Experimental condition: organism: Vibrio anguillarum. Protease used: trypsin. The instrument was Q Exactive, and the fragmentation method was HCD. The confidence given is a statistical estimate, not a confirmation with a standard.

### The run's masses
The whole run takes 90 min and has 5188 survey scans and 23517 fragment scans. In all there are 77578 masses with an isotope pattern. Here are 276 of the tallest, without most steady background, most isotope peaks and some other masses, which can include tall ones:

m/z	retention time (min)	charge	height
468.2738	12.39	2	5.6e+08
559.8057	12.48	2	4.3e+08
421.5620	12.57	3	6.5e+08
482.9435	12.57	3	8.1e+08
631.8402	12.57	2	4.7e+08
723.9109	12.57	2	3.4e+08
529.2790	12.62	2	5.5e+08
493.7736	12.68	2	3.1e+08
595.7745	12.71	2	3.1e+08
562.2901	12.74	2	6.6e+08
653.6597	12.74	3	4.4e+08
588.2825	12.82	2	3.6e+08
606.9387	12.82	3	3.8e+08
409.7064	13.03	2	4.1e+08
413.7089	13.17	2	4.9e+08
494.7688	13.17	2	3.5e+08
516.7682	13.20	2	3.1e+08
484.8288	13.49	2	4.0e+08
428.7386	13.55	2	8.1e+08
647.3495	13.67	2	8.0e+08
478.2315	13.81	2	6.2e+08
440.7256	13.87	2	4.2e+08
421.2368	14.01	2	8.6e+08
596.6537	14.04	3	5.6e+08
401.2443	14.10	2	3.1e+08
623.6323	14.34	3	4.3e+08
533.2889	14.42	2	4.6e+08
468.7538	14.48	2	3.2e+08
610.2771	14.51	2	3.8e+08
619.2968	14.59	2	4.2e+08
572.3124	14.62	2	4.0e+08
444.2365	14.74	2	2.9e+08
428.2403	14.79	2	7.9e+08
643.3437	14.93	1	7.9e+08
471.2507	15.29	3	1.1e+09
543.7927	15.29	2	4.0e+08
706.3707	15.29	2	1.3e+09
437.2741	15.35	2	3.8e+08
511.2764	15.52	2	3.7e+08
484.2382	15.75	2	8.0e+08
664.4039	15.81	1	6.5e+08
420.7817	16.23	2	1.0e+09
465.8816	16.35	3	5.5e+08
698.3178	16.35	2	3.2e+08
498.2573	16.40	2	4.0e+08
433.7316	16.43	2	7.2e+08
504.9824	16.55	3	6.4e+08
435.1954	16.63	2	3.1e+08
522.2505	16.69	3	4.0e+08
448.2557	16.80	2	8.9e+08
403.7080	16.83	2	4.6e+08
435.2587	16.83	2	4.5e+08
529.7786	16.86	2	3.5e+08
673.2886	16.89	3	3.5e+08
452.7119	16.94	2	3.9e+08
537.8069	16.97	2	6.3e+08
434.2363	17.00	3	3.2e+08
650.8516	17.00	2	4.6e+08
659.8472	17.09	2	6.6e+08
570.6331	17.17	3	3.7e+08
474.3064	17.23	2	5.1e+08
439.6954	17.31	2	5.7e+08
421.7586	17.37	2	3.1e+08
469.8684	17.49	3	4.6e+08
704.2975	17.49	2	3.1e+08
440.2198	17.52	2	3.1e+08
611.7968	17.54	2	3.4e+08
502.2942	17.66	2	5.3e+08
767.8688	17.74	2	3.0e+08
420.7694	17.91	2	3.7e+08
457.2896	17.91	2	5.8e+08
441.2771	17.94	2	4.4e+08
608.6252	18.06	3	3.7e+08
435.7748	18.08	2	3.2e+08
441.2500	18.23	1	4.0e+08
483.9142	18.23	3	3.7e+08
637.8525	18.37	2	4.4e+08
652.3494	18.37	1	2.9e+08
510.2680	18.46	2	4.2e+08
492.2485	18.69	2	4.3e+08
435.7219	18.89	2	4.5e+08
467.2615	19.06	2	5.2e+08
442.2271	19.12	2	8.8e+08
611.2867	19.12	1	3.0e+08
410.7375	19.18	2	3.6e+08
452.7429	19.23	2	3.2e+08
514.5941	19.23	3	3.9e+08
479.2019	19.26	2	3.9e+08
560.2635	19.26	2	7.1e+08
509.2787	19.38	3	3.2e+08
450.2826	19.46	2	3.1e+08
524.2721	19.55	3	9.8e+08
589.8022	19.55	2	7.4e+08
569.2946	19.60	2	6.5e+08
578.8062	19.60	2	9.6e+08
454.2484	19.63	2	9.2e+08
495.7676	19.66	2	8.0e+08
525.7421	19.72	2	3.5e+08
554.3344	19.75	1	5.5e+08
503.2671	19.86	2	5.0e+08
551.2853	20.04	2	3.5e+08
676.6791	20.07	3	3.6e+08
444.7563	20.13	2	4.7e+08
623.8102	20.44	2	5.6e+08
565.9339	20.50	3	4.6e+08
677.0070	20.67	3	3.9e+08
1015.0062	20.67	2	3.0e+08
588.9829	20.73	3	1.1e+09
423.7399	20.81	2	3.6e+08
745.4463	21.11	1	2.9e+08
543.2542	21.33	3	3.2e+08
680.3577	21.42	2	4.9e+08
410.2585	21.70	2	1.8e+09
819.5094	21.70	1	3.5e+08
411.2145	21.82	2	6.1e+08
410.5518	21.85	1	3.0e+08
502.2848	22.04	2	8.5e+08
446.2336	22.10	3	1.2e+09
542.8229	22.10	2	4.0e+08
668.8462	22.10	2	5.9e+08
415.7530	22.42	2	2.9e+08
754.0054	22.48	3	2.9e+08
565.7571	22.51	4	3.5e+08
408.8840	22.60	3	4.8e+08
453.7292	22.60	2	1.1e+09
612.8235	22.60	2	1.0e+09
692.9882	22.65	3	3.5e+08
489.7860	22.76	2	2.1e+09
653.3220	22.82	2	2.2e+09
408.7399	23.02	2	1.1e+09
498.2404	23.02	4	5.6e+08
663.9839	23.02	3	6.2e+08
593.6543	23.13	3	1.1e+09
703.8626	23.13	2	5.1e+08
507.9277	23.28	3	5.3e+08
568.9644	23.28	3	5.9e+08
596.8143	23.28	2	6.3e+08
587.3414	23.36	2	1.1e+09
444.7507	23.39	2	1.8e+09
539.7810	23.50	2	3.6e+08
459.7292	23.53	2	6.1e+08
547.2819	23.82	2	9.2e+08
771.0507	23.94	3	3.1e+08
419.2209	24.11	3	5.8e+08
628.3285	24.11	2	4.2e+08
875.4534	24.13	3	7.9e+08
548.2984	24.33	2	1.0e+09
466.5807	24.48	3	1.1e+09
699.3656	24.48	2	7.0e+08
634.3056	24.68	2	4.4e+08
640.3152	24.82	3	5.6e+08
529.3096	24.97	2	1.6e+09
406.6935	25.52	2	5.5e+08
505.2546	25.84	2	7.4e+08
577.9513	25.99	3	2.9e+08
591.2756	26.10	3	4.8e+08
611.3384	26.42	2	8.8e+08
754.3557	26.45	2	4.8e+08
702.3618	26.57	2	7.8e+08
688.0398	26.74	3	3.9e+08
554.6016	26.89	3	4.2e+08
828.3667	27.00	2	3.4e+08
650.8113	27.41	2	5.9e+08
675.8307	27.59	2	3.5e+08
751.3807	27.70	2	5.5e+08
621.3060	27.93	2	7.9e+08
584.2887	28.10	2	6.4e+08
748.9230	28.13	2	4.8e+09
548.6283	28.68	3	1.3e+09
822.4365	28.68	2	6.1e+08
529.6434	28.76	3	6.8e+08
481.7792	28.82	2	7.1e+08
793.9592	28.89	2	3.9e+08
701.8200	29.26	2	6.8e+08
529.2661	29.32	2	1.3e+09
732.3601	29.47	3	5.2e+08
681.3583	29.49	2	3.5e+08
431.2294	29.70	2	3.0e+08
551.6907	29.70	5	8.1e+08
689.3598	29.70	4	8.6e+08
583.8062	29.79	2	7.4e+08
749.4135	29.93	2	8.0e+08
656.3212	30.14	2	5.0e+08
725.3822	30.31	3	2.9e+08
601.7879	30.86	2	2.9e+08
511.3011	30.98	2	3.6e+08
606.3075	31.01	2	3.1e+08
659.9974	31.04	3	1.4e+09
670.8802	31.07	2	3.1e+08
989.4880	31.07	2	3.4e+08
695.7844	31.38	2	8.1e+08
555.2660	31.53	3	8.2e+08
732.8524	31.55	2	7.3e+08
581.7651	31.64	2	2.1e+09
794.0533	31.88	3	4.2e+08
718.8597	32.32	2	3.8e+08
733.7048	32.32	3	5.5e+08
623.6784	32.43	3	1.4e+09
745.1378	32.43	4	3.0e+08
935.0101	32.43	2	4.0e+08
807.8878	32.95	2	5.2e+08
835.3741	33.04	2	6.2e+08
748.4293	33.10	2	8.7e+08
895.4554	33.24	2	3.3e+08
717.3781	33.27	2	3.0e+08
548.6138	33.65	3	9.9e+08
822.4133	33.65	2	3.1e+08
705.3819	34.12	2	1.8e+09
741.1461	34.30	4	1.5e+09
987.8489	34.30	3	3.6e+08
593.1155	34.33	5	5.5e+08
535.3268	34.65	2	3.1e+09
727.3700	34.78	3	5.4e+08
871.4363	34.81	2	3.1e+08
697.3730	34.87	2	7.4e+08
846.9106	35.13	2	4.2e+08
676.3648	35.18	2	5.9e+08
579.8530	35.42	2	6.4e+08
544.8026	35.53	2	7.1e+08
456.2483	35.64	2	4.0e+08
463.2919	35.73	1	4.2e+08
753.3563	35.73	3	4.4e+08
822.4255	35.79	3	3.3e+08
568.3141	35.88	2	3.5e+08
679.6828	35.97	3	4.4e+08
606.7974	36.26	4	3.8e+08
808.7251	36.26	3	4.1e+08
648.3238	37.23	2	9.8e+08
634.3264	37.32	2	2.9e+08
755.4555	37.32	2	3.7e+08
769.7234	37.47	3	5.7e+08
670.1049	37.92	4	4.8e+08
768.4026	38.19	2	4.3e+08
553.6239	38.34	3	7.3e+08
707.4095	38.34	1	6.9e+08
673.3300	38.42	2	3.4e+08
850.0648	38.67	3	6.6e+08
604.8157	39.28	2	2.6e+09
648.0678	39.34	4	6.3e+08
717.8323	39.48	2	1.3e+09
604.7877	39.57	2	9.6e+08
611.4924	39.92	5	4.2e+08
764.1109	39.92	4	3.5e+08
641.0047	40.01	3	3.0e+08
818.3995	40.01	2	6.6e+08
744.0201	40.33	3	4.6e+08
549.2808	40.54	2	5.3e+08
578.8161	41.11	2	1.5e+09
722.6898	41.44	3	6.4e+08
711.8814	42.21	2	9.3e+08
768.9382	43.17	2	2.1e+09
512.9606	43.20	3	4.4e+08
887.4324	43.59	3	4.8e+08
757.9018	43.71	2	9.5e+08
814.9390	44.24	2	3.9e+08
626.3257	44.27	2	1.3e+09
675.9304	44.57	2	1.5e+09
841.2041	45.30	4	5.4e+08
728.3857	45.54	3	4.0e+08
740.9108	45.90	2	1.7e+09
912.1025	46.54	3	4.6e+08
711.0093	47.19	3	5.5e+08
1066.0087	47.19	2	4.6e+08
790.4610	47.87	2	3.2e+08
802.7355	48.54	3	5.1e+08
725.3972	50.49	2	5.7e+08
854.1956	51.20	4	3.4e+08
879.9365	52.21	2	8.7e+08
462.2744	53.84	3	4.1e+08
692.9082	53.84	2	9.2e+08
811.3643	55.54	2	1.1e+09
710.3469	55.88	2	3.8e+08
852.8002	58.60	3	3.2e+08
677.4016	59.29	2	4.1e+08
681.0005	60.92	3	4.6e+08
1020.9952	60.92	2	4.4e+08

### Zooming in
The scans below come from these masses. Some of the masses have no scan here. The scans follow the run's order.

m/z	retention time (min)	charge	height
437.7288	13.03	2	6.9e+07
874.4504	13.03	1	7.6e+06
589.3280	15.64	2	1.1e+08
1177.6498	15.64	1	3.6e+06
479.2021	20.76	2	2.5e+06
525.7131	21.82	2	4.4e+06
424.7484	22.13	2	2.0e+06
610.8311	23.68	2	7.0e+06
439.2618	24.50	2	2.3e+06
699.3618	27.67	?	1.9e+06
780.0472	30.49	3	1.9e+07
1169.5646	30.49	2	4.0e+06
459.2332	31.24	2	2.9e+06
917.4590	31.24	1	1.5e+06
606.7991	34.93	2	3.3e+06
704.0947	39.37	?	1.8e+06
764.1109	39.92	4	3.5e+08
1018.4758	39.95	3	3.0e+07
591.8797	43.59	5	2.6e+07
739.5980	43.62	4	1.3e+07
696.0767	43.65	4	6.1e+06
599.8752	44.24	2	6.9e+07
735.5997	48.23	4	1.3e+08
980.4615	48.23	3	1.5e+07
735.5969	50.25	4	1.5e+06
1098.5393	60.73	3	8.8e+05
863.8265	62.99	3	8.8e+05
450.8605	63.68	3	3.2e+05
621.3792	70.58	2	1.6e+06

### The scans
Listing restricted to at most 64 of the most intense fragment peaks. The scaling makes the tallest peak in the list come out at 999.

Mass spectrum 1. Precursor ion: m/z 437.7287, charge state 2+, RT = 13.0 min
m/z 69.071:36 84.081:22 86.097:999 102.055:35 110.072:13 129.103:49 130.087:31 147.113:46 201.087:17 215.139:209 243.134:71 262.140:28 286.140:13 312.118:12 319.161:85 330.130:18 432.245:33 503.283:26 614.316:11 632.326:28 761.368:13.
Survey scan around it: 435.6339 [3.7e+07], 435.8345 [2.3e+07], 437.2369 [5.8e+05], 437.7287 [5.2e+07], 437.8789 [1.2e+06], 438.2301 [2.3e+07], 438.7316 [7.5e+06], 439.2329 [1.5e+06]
Top hit: IEEALGDK 99%
Labelled peaks:
immonium L/I 86.097
a2 215.139
y3 319.161
b2 243.134
y1-H2O 129.103
y1 147.113
immonium E 102.055
y4 432.245
y1-NH3 130.087
y6 632.326
y2 262.140
y5 503.283
immonium K-NH3 84.081
internal EEA 330.130
internal EA 201.087
y7 761.368
internal LGD 286.140
internal EEA-H2O 312.118
y6-H2O 614.316

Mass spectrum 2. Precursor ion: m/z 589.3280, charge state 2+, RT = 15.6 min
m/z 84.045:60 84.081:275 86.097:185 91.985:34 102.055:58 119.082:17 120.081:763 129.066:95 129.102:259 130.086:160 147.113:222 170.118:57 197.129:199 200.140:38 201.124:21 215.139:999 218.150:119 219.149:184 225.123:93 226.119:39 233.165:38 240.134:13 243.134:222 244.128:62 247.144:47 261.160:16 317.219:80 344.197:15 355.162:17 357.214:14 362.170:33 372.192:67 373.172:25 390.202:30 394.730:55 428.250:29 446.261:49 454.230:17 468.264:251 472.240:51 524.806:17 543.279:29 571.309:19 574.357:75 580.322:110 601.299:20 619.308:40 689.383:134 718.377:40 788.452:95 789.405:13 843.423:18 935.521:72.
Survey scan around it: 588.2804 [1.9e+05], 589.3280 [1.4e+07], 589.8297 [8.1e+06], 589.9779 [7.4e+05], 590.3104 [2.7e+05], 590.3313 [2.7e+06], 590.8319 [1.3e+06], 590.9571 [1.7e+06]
Top hit: EIFVDKEVAK 99%
Labelled peaks:
a2 215.139
immonium F 120.081
immonium K-NH3 84.081
y1-H2O 129.102
y8++ 468.264
y1 147.113
b2 243.134
immonium L/I 86.097
internal FV-CO 219.149
y1-NH3 130.086
y6 689.383
y2 218.150
precursor-H2O++ 580.322
y7 788.452
b2-H2O 225.123
y3 317.219
y5 574.357
y8 935.521
b3-H2O 372.192
internal DK 244.128
immonium E-H2O 84.045
a1 102.055
y7++ 394.730
b8-NH3++ 472.240
y4 446.261
internal FV 247.144
internal IF-CO 233.165
y2-H2O 200.140
internal FVD 362.170
b3 390.202
y4-H2O 428.250
internal DKE 373.172
y2-NH3 201.124
b7-H2O 843.423
internal DKE-H2O 355.162
y9++ 524.806
internal IF 261.160
internal KEV 357.214

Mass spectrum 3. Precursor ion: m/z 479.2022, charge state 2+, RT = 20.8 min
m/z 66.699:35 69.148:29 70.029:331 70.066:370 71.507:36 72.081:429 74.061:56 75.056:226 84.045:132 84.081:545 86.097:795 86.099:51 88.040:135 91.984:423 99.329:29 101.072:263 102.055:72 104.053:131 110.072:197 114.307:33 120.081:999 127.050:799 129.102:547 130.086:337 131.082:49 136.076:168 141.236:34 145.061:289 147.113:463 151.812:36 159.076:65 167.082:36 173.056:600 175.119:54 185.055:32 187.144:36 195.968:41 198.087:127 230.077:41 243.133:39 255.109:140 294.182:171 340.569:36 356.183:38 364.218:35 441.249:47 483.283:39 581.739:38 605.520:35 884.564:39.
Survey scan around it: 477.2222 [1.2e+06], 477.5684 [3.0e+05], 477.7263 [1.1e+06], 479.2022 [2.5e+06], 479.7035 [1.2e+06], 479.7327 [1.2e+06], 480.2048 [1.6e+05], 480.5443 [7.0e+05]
Top hit: GDGDGDFFK 55%
Labelled peaks:
immonium F 120.081
b2 173.056
y1-H2O 129.102
immonium K-NH3 84.081
y1 147.113
y1-NH3 130.086
a2 145.061
y2 294.182
immonium D 88.040
y3 441.249
b3 230.077

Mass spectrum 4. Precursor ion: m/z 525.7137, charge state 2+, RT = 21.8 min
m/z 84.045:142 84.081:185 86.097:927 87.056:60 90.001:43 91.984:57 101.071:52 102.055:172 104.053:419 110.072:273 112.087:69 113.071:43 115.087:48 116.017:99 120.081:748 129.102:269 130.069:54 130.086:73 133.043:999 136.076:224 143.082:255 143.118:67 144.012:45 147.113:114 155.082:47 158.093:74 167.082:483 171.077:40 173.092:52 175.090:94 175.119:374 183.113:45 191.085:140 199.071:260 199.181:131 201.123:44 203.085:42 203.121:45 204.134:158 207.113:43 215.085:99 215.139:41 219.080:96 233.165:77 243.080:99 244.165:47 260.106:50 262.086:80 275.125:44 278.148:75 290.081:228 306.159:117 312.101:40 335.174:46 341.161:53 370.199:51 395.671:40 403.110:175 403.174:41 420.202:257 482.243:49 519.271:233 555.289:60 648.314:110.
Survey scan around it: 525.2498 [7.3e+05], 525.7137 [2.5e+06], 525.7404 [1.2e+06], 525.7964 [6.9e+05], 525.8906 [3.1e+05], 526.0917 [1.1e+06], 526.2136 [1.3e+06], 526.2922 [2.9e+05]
Top hit: [Gln->pyro-Glu]-QMC[Carbamidomethyl]EVNMR 99%
Labelled peaks:
immonium C(cam) 133.043
immonium M 104.053
y1 175.119
y3 420.202
y4 519.271
b3 403.110
immonium E 102.055
a1 84.045
y2 306.159
y5 648.314
a2 215.085
b2 243.080
y1-NH3 158.093
immonium R-NH3 112.087
immonium N 87.056
immonium Q 101.071
y3-NH3 403.174
y6-H2O++ 395.671

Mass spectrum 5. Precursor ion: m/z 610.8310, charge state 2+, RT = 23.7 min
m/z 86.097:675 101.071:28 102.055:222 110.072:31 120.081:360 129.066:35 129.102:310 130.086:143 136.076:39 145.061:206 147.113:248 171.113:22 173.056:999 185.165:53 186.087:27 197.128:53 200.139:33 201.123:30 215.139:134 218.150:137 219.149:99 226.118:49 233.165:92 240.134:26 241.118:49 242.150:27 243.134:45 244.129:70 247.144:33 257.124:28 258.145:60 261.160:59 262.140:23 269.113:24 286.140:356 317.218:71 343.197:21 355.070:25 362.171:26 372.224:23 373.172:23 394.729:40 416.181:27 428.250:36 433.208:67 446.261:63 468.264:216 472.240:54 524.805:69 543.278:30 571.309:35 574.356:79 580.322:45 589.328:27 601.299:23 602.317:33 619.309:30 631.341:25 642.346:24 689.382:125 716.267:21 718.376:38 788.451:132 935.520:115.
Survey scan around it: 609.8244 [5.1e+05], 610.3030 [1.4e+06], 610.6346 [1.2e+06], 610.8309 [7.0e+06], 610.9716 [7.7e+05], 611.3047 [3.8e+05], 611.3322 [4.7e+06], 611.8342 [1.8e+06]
Against scan 2, the neutral mass is about 43.01 Da heavier. Shared peaks include that scan's y4, y5, y6, y7, y7++, y8, y8++ and y9++. Moved by the same mass: scan 2's b2 to 286.140, b3 to 433.208.
Top hit: [Carbamyl]-EIFVDKEVAK 90%
Labelled peaks:
b1 173.056
immonium L/I 86.097
immonium F 120.081
b2 286.140
y1-H2O 129.102
y1 147.113
immonium E 102.055
y8++ 468.264
a1 145.061
y1-NH3 130.086
y2 218.150
y7 788.451
y6 689.382
y8 935.520
internal FV-CO 219.149
internal IF-CO 233.165
y5 574.356
y3 317.218
internal DK 244.129
y9++ 524.805
b3 433.208
y4 446.261
a2 258.145
internal IF 261.160
internal VDKE 472.240
y7++ 394.729
y4-H2O 428.250
y2-H2O 200.139
precursor-NH3++ 602.317
internal FV 247.144
y2-NH3 201.123
internal FVD 362.171
internal DKE 373.172
internal VA 171.113
internal VDK 343.197

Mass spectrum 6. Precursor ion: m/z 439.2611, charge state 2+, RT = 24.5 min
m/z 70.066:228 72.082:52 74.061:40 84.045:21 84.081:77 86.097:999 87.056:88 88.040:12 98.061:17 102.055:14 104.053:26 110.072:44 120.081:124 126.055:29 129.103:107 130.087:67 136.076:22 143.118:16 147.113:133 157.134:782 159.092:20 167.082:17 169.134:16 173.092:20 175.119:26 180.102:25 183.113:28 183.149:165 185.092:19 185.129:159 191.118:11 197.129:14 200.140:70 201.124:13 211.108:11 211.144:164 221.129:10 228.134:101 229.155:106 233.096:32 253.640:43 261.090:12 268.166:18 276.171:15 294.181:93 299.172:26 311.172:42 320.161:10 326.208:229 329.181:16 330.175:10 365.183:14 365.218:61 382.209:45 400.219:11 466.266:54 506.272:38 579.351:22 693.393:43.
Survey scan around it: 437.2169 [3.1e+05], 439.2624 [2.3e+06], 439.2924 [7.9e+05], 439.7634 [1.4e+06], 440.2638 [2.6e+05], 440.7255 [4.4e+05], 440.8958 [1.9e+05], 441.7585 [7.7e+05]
Top hit: ALNLTAFK 99%
Labelled peaks:
immonium L/I 86.097
a2 157.134
b2 185.129
y1 147.113
immonium F 120.081
y1-H2O 129.103
internal LN 228.134
y2 294.181
immonium N 87.056
immonium K-NH3 84.081
internal LN-CO 200.140
y1-NH3 130.087
y3 365.218
y4 466.266
y6 693.393
internal NLT-H2O 311.172
immonium T 74.061
b3 299.172
y5 579.351
internal TA 173.092
internal NLT 329.181
y2-H2O 276.171
internal NLTA 400.219
internal TAF 320.161

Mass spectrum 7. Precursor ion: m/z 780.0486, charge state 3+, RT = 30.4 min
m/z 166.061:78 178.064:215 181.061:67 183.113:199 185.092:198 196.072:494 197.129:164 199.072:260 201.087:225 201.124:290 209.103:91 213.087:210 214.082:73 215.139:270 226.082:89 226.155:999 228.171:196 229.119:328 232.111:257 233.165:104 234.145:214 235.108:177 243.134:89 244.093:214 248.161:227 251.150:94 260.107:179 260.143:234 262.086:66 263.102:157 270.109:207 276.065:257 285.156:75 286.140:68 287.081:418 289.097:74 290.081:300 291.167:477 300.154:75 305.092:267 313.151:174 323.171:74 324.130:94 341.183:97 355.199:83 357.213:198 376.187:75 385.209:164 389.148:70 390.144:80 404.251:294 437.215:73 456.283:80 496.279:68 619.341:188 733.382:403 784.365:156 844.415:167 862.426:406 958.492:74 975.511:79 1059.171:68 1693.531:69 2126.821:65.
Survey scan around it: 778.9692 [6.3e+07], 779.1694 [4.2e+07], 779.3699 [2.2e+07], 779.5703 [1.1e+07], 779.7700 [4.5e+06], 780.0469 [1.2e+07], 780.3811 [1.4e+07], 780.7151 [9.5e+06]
Top hit: VKEVGADFLDC[Carbamidomethyl]EIENGGTLGSK 90%
Labelled peaks:
y3 291.167
y9 862.426
y8 733.382
y4 404.251
internal GAD 244.093
y2 234.145
b3 357.213
b2 228.171
y7 619.341
y9-H2O 844.415
b7-H2O++ 341.183
b4 456.283
y10 975.511
internal DFL 376.187
y10-NH3 958.492
internal LDC[Carbamidomethyl] 389.148
b5-NH3 496.279
internal EVG 286.140

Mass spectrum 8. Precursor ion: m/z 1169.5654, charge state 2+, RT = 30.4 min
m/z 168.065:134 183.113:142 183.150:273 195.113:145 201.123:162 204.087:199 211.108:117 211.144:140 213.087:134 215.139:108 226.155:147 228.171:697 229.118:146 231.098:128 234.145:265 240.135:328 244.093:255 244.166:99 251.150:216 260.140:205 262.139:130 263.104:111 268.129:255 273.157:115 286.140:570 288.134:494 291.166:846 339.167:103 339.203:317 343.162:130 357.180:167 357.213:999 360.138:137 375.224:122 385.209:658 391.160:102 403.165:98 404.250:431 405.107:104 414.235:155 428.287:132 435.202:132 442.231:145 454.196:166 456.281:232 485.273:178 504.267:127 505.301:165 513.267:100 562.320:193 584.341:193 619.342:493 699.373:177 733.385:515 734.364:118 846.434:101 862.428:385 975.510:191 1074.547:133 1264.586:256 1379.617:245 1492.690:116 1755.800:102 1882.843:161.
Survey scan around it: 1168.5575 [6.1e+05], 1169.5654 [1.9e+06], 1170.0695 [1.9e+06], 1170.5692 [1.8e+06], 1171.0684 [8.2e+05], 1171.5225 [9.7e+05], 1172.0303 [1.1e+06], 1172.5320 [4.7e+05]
The same neutral mass as scan 7, at another charge and at about the same time. The peaks in common include scan 7's b4, y2, y3, y4, y7, y8, y9 and y10.
Top hit: VKEVGADFLDC[Carbamidomethyl]EIENGGTLGSK 99%
Labelled peaks:
b3 357.213
y3 291.166
b2 228.171
internal EVG 286.140
y8 733.385
y7 619.342
y4 404.250
y9 862.428
b3-H2O 339.203
y2 234.145
y12 1264.586
internal EVG-H2O 268.129
internal EN 244.093
y13 1379.617
b4 456.281
y6 562.320
b6 584.341
y10 975.510
b7 699.373
internal IEN 357.180
y5 505.301
internal EV-CO 201.123
y18 1882.843
internal KEVG 414.235
internal EV 229.118
b2-NH3 211.144
b10 1074.547
a4 428.287
internal VGAD 343.162
internal EV-H2O 211.108
y14 1492.690
y3-H2O 273.157
internal DF 263.104
internal TL 215.139
internal DC[Carbamidomethyl]E 405.107
internal IEN-H2O 339.167
internal GADF 391.160
b8 846.434
internal C[Carbamidomethyl]EI 403.165

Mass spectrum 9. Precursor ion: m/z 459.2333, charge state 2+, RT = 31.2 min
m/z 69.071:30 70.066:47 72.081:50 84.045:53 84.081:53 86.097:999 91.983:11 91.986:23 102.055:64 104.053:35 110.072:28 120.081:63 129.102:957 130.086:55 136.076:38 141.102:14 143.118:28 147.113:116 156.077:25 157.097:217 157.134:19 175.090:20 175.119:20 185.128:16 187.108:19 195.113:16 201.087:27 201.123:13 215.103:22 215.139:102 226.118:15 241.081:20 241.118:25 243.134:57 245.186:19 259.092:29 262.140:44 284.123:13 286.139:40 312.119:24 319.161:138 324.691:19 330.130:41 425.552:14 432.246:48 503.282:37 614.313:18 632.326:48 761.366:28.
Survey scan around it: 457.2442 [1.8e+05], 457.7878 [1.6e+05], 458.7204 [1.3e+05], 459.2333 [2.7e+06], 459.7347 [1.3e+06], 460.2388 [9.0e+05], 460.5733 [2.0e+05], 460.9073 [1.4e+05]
Against scan 1, this peptide measures about 43.01 Da heavier. The peaks in common include that scan's y1, y2, y3, y4, y5, y6 and y7. Moved by the same mass: scan 1's b2 to 286.139.
Top hit: [Carbamyl]-IEEALGDK 90%
Labelled peaks:
immonium L/I 86.097
a1 129.102
b1 157.097
y3 319.161
y1 147.113
immonium E 102.055
y1-NH3 130.086
immonium K-NH3 84.081
immonium E-H2O 84.045
y4 432.246
y6 632.326
y2 262.140
internal EEA 330.130
b2 286.139
y5 503.282
internal EE 259.092
y7 761.366
internal EA 201.087
internal EEA-H2O 312.119
internal EE-H2O 241.081
internal AL-CO 157.134
y6-H2O 614.313
internal AL 185.128

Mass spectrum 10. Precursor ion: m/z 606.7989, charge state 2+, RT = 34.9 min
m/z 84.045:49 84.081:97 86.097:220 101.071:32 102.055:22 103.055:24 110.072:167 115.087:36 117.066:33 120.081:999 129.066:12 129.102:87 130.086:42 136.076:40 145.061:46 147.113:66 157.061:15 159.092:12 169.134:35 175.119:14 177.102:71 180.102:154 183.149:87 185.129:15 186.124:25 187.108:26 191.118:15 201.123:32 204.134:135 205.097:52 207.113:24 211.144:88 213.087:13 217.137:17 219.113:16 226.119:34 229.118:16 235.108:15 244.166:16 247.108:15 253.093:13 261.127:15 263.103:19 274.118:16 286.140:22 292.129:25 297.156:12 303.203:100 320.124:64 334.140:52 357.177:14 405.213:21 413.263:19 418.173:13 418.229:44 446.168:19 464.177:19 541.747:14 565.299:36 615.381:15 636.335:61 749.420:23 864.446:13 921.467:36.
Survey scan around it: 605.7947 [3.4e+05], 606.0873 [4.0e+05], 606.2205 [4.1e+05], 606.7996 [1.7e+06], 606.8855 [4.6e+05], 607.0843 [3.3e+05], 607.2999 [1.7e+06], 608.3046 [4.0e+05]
Top hit: SGFGN[Deamidated]IAFDVGK 99%
Labelled peaks:
immonium F 120.081
immonium L/I 86.097
y2 204.134
y3 303.203
immonium K-NH3 84.081
y1-H2O 129.102
internal GF-CO 177.102
y1 147.113
internal FGN[Deamidated] 320.124
y6 636.335
internal AFD 334.140
internal GF 205.097
b2 145.061
y4 418.229
y1-NH3 130.086
y9 921.467
y5 565.299
a2 117.066
internal N[Deamidated]I-CO 201.123
y2-NH3 187.108
b3 292.129
y2-H2O 186.124
y7 749.420
internal GN[Deamidated]I 286.140
b5 464.177
b5-H2O 446.168
internal FD 263.103
b3-H2O 274.118
internal AF 219.113
internal N[Deamidated]I 229.118
internal IA 185.129
internal FD-CO 235.108
internal AF-CO 191.118
internal GN[Deamidated]IA 357.177
y8 864.446

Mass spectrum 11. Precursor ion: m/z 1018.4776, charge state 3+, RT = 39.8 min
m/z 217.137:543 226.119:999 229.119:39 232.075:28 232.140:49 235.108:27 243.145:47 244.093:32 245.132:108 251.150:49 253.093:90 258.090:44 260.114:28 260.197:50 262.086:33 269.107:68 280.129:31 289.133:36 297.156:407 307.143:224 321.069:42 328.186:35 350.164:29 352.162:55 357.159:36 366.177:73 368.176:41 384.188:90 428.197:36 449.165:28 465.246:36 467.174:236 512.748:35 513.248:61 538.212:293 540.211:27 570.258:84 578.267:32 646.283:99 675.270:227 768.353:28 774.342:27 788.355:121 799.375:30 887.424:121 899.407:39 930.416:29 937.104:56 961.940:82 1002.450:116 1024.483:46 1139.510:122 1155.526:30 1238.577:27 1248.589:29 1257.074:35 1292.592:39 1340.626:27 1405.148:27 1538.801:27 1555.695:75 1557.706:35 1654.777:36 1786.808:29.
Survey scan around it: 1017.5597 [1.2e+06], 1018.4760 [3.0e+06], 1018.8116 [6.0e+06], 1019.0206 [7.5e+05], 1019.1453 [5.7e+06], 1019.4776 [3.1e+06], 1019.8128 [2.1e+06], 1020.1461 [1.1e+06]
Top hit: IMPQASFDQLHMVSETVHDVLHAC[Carbamidomethyl]C[Carbamidomethyl]K 99%
Labelled peaks:
internal PQ 226.119
a2 217.137
internal PQA 297.156
y4 538.212
y3 467.174
y5 675.270
y2 307.143
y9 1139.510
y6 788.355
y7 887.424
y8 1002.450
b2 245.132
internal PQASFD 646.283
internal HD 253.093
internal PQAS 384.188
y9++ 570.258
y16++ 961.940
y13 1555.695
internal HM 269.107
y24+++ 937.104
internal VHD 352.162
internal LH 251.150
internal C[Carbamidomethyl]C[Carbamidomethyl] 321.069
internal HMV 368.176
y22++ 1292.592
y2-H2O 289.133
internal MPQ 357.159
internal MPQA 428.197
internal HDVL 465.246
y14 1654.777
internal DVL 328.186
y21++ 1257.074
internal DQ 244.093
y3-H2O 449.165
internal AC[Carbamidomethyl] 232.075
y24++ 1405.148
y10 1238.577
internal SF 235.108

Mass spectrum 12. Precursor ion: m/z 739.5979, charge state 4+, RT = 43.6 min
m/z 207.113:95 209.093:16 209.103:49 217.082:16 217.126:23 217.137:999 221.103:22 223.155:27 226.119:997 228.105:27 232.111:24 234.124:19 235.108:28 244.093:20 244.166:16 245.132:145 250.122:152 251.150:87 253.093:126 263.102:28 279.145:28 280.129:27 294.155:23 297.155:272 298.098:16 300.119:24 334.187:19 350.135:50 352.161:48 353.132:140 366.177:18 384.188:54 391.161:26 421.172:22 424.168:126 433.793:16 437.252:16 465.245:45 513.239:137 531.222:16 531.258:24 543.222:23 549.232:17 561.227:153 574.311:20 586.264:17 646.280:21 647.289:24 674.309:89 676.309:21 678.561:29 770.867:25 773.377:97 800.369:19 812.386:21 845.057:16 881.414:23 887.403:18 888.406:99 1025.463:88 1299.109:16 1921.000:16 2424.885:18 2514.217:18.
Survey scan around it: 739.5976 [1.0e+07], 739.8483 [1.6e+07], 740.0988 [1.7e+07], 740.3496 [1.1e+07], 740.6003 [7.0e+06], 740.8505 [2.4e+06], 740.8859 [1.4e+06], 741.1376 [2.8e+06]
Top hit: IMPQASFDQLHM[Oxidation]VSETVHDVLHACCK 90%
Labelled peaks:
a2 217.137
internal PQ 226.119
internal PQA 297.155
y5 561.227
y2 250.122
b2 245.132
y3 353.132
y9++ 513.239
y4 424.168
internal HD 253.093
y8 888.406
y7 773.377
internal SF-CO 207.113
y6 674.309
y9 1025.463
internal LH 251.150
internal PQAS 384.188
internal SFD 350.135
internal HA 209.103
internal VHD 352.161
internal HDVL 465.245
y24++++ 678.561
internal SF 235.108
internal FD 263.102
internal LH-CO 223.155
internal FDQ 391.161
y14++ 770.867
y2-H2O 232.111
internal PQASF 531.258
internal ASFD 421.172
internal PQASFD 646.280
internal DQ 244.093
internal SE 217.082

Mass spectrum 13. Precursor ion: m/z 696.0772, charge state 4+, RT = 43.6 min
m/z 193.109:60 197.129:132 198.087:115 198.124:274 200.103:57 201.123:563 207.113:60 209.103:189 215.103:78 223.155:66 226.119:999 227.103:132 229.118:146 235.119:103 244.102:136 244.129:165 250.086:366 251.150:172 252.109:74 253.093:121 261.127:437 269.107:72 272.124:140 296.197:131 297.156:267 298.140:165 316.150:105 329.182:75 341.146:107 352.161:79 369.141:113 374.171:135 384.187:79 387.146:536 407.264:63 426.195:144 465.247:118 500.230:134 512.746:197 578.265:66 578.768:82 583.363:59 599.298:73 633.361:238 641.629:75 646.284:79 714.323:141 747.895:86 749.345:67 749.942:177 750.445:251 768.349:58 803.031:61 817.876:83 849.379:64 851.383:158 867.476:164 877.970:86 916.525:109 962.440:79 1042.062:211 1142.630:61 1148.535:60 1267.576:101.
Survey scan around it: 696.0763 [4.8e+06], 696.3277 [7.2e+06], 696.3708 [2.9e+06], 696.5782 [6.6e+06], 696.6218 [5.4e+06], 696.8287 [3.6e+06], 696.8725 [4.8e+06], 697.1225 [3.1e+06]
Compared with scan 12, the neutral mass is about 174.08 Da lighter. The two peak together, so the shorter may have broken off the longer in the ion source. Shifted by that mass: scan 12's y4 to 250.086 (y2 here), y5 to 387.146 (y3 here), y6 to 500.230 (y4 here), y7 to 599.298 (y5 here), y8 to 714.323 (y6 here).
Top hit: IM[Oxidation]PQASFDQLHMVSETVHDVLHAC[Carbamidomethyl] 90%
Labelled peaks:
y3 387.146
b2 261.127
y2 250.086
internal PQA 297.156
internal VSE-H2O 298.140
y7 851.383
y7++ 426.195
y6 714.323
y4 500.230
b2-CH4SO 197.129
internal HDVL 465.247
internal VSE 316.150
y11 1267.576
y14++ 817.876
internal PQAS 384.187
internal PQASFD 646.284
internal VHD 352.161
y5 599.298
y13++ 749.345
y20++ 1148.535

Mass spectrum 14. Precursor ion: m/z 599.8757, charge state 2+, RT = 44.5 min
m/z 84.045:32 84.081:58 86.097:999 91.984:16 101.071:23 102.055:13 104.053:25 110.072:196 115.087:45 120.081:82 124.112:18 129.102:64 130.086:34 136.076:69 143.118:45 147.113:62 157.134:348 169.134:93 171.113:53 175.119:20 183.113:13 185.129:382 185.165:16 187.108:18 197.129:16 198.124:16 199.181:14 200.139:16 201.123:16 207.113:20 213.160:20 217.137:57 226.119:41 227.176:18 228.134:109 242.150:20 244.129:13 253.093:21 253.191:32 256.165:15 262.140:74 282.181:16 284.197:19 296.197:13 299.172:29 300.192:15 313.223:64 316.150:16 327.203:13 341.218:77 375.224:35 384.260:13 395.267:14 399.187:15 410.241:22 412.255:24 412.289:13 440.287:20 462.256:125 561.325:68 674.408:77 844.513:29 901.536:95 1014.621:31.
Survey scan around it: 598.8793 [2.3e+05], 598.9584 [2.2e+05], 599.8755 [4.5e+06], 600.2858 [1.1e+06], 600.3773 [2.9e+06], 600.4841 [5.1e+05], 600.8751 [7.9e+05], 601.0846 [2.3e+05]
Top hit: LALGGILVSLDK 99%
Labelled peaks:
immonium L/I 86.097
b2 185.129
a2 157.134
y4 462.256
internal LGG 228.134
y9 901.536
internal LGGI 341.218
y6 674.408
y2 262.140
y5 561.325
y1-H2O 129.102
y1 147.113
immonium K-NH3 84.081
internal LG 171.113
internal LG-CO 143.118
y3 375.224
y1-NH3 130.086
y10 1014.621
y8 844.513
internal ALGG 299.172
b5 412.255
internal ALG 242.150
internal LV 213.160
internal GIL 284.197
internal VS 187.108
internal IL 227.176
internal SL 201.123
internal LV-CO 185.165
internal LVS-H2O 282.181
internal SLD 316.150
internal LVS 300.192
internal IL-CO 199.181
y2-H2O 244.129
internal SL-H2O 183.113
a5 384.260

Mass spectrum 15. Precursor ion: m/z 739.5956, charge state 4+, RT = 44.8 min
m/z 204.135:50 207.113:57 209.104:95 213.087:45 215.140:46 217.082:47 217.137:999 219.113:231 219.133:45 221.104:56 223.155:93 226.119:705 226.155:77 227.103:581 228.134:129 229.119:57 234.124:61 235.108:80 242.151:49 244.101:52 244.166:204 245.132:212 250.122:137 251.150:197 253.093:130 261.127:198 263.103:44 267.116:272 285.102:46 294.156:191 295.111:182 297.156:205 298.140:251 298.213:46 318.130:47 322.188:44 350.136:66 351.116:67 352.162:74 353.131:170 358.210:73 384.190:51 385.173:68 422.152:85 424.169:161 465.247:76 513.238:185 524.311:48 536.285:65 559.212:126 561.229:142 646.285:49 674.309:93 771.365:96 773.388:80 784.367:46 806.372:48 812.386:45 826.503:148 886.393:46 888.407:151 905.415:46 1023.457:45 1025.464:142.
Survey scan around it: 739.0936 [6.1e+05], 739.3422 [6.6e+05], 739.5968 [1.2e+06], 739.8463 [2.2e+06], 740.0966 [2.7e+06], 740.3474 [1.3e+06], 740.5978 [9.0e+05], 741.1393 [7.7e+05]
Same precursor as scan 12. A modification may sit on another residue here, which would move the fragments between the two sites. Recurring here: that scan's y3, y4, y5, y6, y7, y8, y9 and y9++.
Top hit: IM[Oxidation]PQASFDQLHMVSETVHDVLHACCK 55%; else IMPQASFDQLHM[Oxidation]VSETVHDVLHACCK 35%
Labelled peaks under the best match:
b2 261.127
y9++ 513.238
y3 353.131
y4 424.169
y8 888.407
y9 1025.464
y5 561.229
y2 250.122
y20+++ 771.365
y6 674.309
y7 773.388

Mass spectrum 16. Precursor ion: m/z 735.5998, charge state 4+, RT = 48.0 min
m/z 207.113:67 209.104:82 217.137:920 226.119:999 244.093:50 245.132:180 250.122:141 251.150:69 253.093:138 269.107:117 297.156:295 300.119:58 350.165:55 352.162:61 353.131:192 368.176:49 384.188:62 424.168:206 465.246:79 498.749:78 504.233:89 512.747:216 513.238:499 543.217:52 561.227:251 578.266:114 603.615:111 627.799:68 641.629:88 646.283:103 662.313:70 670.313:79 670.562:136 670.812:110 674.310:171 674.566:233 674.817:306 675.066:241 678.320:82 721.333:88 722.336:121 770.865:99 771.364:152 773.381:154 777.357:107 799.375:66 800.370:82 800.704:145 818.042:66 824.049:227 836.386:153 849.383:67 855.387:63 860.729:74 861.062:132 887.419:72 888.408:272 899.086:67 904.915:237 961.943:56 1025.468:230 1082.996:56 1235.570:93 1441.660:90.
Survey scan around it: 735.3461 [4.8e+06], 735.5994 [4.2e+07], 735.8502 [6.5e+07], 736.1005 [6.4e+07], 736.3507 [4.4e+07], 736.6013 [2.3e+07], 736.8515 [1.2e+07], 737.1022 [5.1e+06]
Compared with scan 11, the neutral mass is about 114.04 Da lighter. The peaks in common include that scan's b2. Moved by the same mass: that scan's y3 to 353.131, y4 to 424.168, y5 to 561.227, y6 to 674.310, y7 to 773.381.
Top hit: IMPQASFDQLHMVSETVHDVLHACCK 99%
Labelled peaks:
internal PQ 226.119
a2 217.137
y9++ 513.238
y24++++ 13C 674.817
internal PQA 297.156
y8 888.408
y5 561.227
y24++++ 13C2 675.066
y16++ 904.915
y24++++ 674.566
y9 1025.468
y22+++ 824.049
y4 424.168
y3 353.131
b2 245.132
y6 674.310
y7 773.381
y15++ 836.386
y20+++ 771.364
y21+++ 13C 800.704
y2 250.122
internal HD 253.093
y19+++ 722.336
internal HM 269.107
y16+++ 603.615
internal PQASFD 646.283
y14++ 770.865
y22++ 1235.570
y13 1441.660
y9-H2O++ 504.233
y13++ 721.333
y21+++ 800.370
internal HA 209.104
internal HDVL 465.246
internal LH 251.150
y24+++ 899.086
b15-NH3++ 849.383
internal PQAS 384.188
internal VHD 352.162
y19++ 1082.996
internal DQ 244.093
internal HMV 368.176

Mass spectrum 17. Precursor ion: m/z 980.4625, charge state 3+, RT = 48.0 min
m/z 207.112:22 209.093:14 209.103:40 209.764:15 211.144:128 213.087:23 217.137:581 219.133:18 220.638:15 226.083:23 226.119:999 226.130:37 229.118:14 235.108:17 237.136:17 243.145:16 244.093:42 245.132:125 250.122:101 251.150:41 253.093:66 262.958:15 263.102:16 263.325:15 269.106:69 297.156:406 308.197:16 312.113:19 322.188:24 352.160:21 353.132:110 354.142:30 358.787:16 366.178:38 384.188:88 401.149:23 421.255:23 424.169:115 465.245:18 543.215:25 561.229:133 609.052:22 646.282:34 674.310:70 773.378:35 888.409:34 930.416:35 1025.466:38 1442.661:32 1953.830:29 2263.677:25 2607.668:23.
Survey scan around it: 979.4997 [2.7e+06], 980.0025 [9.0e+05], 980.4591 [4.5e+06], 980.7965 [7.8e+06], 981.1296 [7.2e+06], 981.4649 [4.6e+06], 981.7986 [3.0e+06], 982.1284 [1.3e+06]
Same neutral mass as scan 16, in a different charge state and at about the same time. The peaks in common include scan 16's y2, y3, y4, y5, y6, y7, y8 and y9.
Top hit: IMPQASFDQLHMVSETVHDVLHACCK 90%
Labelled peaks:
a2 217.137
internal PQA 297.156
y5 561.229
b2 245.132
y4 424.169
y3 353.132
y2 250.122
internal PQAS 384.188
y6 674.310
y9 1025.466
y7 773.378
y8 888.409
internal PQASFD 646.282
internal LHA 322.188
internal VLHA 421.255
internal VHD 352.160
internal HAC 312.113
internal HDVL 465.245

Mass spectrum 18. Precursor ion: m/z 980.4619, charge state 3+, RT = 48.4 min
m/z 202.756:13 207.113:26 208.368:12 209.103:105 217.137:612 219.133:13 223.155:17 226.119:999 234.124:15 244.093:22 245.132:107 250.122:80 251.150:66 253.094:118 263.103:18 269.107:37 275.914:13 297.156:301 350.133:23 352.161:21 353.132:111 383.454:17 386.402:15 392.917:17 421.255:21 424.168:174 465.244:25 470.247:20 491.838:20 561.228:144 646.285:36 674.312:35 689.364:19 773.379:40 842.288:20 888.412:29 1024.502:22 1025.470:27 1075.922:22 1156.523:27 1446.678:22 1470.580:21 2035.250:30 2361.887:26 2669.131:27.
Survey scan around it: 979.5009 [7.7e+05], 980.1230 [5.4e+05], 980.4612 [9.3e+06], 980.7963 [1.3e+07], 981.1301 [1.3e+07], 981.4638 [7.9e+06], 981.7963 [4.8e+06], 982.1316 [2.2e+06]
Same precursor as scan 17 and at about the same time. Recurring here: that scan's y2, y3, y4, y5, y6, y7, y8 and y9.
Top hit: IMPQASFDQLHMVSETVHDVLHACCK 90%
Labelled peaks:
a2 217.137
internal PQA 297.156
y4 424.168
y5 561.228
y3 353.132
b2 245.132
y2 250.122
y7 773.379
internal PQASFD 646.285
y6 674.312
y8 888.412
y9 1025.470
y20++ 1156.523
internal HDVL 465.244
internal SFD 350.133
internal VLHA 421.255
internal VHD 352.161
b4 470.247

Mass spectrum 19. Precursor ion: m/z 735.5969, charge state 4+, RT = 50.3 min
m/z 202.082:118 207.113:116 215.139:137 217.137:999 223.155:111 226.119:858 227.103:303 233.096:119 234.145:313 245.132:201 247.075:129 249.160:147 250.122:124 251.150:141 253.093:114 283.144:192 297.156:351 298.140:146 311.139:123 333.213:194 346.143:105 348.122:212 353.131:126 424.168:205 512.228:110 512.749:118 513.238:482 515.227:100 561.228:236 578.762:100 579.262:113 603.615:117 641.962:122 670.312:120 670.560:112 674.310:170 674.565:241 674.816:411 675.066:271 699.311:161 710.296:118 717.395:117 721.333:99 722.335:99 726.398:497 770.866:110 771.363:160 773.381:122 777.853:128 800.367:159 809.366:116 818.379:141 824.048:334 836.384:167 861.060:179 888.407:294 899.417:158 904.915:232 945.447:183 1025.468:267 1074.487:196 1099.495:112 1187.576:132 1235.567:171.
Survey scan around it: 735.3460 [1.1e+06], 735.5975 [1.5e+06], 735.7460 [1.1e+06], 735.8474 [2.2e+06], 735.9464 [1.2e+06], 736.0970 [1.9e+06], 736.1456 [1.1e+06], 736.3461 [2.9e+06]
The same neutral mass as scan 18, in a different charge state, but 2 min later. The peaks in common include that scan's y2, y3, y4, y5, y6, y7, y8 and y9.
Top hit: IMPQASFDQLHMVSETVHDVLHACCK 99%
Labelled peaks:
a2 217.137
internal PQ 226.119
y9++ 513.238
y24++++ 13C 674.816
internal PQA 297.156
y22+++ 824.048
y8 888.407
y24++++ 13C2 675.066
y9 1025.468
y24++++ 674.565
y5 561.228
y16++ 904.915
y4 424.168
b2 245.132
y19-NH3++ 1074.487
y22++ 1235.567
y6 674.310
y15++ 836.384
y20+++ 771.363
y21+++ 800.367
b16-H2O++ 899.417
internal LH 251.150
y3 353.131
y2 250.122
y7 773.381
y2-NH3 233.096
y16+++ 603.615
internal HD 253.093
internal LH-CO 223.155
y14++ 770.866
y19+++ 722.335
y13++ 721.333

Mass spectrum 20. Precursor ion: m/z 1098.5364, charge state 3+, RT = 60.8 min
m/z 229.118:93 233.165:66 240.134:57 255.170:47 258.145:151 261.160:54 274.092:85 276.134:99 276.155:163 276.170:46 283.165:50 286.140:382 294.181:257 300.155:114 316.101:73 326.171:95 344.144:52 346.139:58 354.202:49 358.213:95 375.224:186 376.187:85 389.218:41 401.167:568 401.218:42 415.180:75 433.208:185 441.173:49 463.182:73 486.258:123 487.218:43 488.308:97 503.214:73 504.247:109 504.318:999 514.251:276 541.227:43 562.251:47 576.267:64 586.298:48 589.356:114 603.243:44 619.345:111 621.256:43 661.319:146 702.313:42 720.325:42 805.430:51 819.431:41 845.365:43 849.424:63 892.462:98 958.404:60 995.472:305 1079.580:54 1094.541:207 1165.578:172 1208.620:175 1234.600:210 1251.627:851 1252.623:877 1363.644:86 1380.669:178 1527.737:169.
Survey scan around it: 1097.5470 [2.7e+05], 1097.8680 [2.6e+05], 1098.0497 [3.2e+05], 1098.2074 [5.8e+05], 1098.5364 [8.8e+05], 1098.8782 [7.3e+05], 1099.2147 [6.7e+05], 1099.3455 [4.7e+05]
Top hit: unassigned

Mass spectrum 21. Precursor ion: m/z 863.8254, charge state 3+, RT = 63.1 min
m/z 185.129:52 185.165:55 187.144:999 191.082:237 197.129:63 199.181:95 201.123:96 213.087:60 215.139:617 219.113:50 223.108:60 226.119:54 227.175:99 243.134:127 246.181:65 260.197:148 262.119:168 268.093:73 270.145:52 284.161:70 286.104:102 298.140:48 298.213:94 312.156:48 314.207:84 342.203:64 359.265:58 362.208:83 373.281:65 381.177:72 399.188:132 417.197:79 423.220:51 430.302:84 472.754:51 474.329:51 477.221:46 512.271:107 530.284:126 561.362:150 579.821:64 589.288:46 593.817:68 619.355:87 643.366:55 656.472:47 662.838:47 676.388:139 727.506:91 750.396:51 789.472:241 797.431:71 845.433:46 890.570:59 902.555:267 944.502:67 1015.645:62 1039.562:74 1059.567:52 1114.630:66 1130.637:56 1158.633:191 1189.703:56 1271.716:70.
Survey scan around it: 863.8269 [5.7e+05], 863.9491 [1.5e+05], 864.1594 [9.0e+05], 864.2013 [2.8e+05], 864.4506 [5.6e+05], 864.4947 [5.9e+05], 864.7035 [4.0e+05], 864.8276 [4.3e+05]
Top hit: TIFPFRPEAVIESSLIIDSTILK 99%
Labelled peaks:
y3++ 187.144
b2 215.139
y8 902.555
y7 789.472
b10 1158.633
y5 561.362
y2 260.197
y6 676.388
internal IE 243.134
b9++ 530.284
internal LI 227.175
internal SL 201.123
internal LI-CO 199.181
internal SLI 314.207
b3 362.208
internal IESS 417.197
b11 1271.716
y20++ 1114.630
y3 373.281
internal VIE 342.203
b10++ 579.821
b2-H2O 197.129
y9 1015.645
a10 1130.637
y11 1189.703
b9 1059.567
y4 474.329
internal PEA 298.140

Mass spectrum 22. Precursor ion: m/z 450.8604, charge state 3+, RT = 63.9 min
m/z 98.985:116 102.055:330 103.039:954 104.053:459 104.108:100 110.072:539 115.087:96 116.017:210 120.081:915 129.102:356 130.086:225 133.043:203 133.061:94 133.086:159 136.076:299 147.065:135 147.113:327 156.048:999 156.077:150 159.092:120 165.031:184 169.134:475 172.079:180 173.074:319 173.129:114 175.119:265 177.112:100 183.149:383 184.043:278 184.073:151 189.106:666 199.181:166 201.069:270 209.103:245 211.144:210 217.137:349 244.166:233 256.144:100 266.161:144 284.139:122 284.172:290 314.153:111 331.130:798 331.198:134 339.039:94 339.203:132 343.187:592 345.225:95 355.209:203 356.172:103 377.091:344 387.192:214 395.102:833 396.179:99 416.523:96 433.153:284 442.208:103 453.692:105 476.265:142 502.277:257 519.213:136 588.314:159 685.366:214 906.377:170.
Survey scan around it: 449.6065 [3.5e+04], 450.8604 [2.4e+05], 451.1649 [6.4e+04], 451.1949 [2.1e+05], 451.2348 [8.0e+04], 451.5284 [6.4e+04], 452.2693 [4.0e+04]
Top hit: unidentified

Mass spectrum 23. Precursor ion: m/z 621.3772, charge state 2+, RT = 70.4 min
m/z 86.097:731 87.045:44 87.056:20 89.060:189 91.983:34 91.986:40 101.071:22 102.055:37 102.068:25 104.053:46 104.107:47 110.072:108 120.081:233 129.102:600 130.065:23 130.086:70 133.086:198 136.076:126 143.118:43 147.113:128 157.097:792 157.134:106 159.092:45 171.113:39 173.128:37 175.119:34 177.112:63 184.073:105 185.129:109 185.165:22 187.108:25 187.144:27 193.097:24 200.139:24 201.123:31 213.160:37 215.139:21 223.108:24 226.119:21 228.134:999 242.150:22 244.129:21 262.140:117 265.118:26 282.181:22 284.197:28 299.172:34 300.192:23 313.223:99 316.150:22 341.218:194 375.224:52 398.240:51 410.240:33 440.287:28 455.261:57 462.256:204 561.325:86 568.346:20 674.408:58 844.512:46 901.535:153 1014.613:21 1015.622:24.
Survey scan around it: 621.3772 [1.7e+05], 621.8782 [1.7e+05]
Relative to scan 14, this peptide measures about 43.00 Da heavier. Recurring here: scan 14's y2, y3, y4, y5, y6, y8, y9 and y10. Moved by the same mass: scan 14's b2 to 228.134, b5 to 455.261.
Top hit: [Carbamyl]-LALGGILVSLDK 90%
Labelled peaks:
b2 228.134
b1 157.097
immonium L/I 86.097
a1 129.102
y4 462.256
b3 341.218
y9 901.535
y1 147.113
y2 262.140
internal AL 185.129
internal AL-CO 157.134
a3 313.223
y5 561.325
y1-NH3 130.086
y6 674.408
b5 455.261
y3 375.224
b4 398.240
y8 844.512
internal LG-CO 143.118
internal LG 171.113
internal SL-CO 173.128
internal LV 213.160
internal ALGG 299.172
internal SL 201.123
internal GIL 284.197
internal VS 187.108
a2 200.139
y10 13C 1015.622
internal LVS 300.192
internal LV-CO 185.165
internal ALG 242.150
internal LVS-H2O 282.181
internal SLD 316.150
y2-H2O 244.129
y10 1014.613
b6 568.346

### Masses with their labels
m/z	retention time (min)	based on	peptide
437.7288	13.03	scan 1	IEEALGDK
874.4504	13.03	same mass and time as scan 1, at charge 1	IEEALGDK
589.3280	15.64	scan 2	EIFVDKEVAK
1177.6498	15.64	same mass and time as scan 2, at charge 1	EIFVDKEVAK
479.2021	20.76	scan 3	GDGDGDFFK (uncertain)
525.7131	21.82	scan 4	[Gln->pyro-Glu]-QMC[Carbamidomethyl]EVNMR
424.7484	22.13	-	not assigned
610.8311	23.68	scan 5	[Carbamyl]-EIFVDKEVAK
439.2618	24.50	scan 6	ALNLTAFK
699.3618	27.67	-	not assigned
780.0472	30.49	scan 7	VKEVGADFLDC[Carbamidomethyl]EIENGGTLGSK
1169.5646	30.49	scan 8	VKEVGADFLDC[Carbamidomethyl]EIENGGTLGSK
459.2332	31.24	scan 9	[Carbamyl]-IEEALGDK
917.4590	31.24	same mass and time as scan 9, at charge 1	[Carbamyl]-IEEALGDK
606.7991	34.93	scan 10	SGFGN[Deamidated]IAFDVGK
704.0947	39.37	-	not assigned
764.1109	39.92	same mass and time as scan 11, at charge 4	IMPQASFDQLHMVSETVHDVLHAC[Carbamidomethyl]C[Carbamidomethyl]K
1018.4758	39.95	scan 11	IMPQASFDQLHMVSETVHDVLHAC[Carbamidomethyl]C[Carbamidomethyl]K
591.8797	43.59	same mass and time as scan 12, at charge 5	IMPQASFDQLHM[Oxidation]VSETVHDVLHACCK
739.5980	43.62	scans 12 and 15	IMPQASFDQLHM[Oxidation]VSETVHDVLHACCK
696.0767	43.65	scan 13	IM[Oxidation]PQASFDQLHMVSETVHDVLHAC[Carbamidomethyl]
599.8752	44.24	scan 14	LALGGILVSLDK
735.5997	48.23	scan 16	IMPQASFDQLHMVSETVHDVLHACCK
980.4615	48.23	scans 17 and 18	IMPQASFDQLHMVSETVHDVLHACCK
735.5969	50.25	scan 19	IMPQASFDQLHMVSETVHDVLHACCK
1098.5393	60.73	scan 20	not assigned
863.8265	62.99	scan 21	TIFPFRPEAVIESSLIIDSTILK
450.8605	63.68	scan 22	not assigned
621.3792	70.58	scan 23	[Carbamyl]-LALGGILVSLDK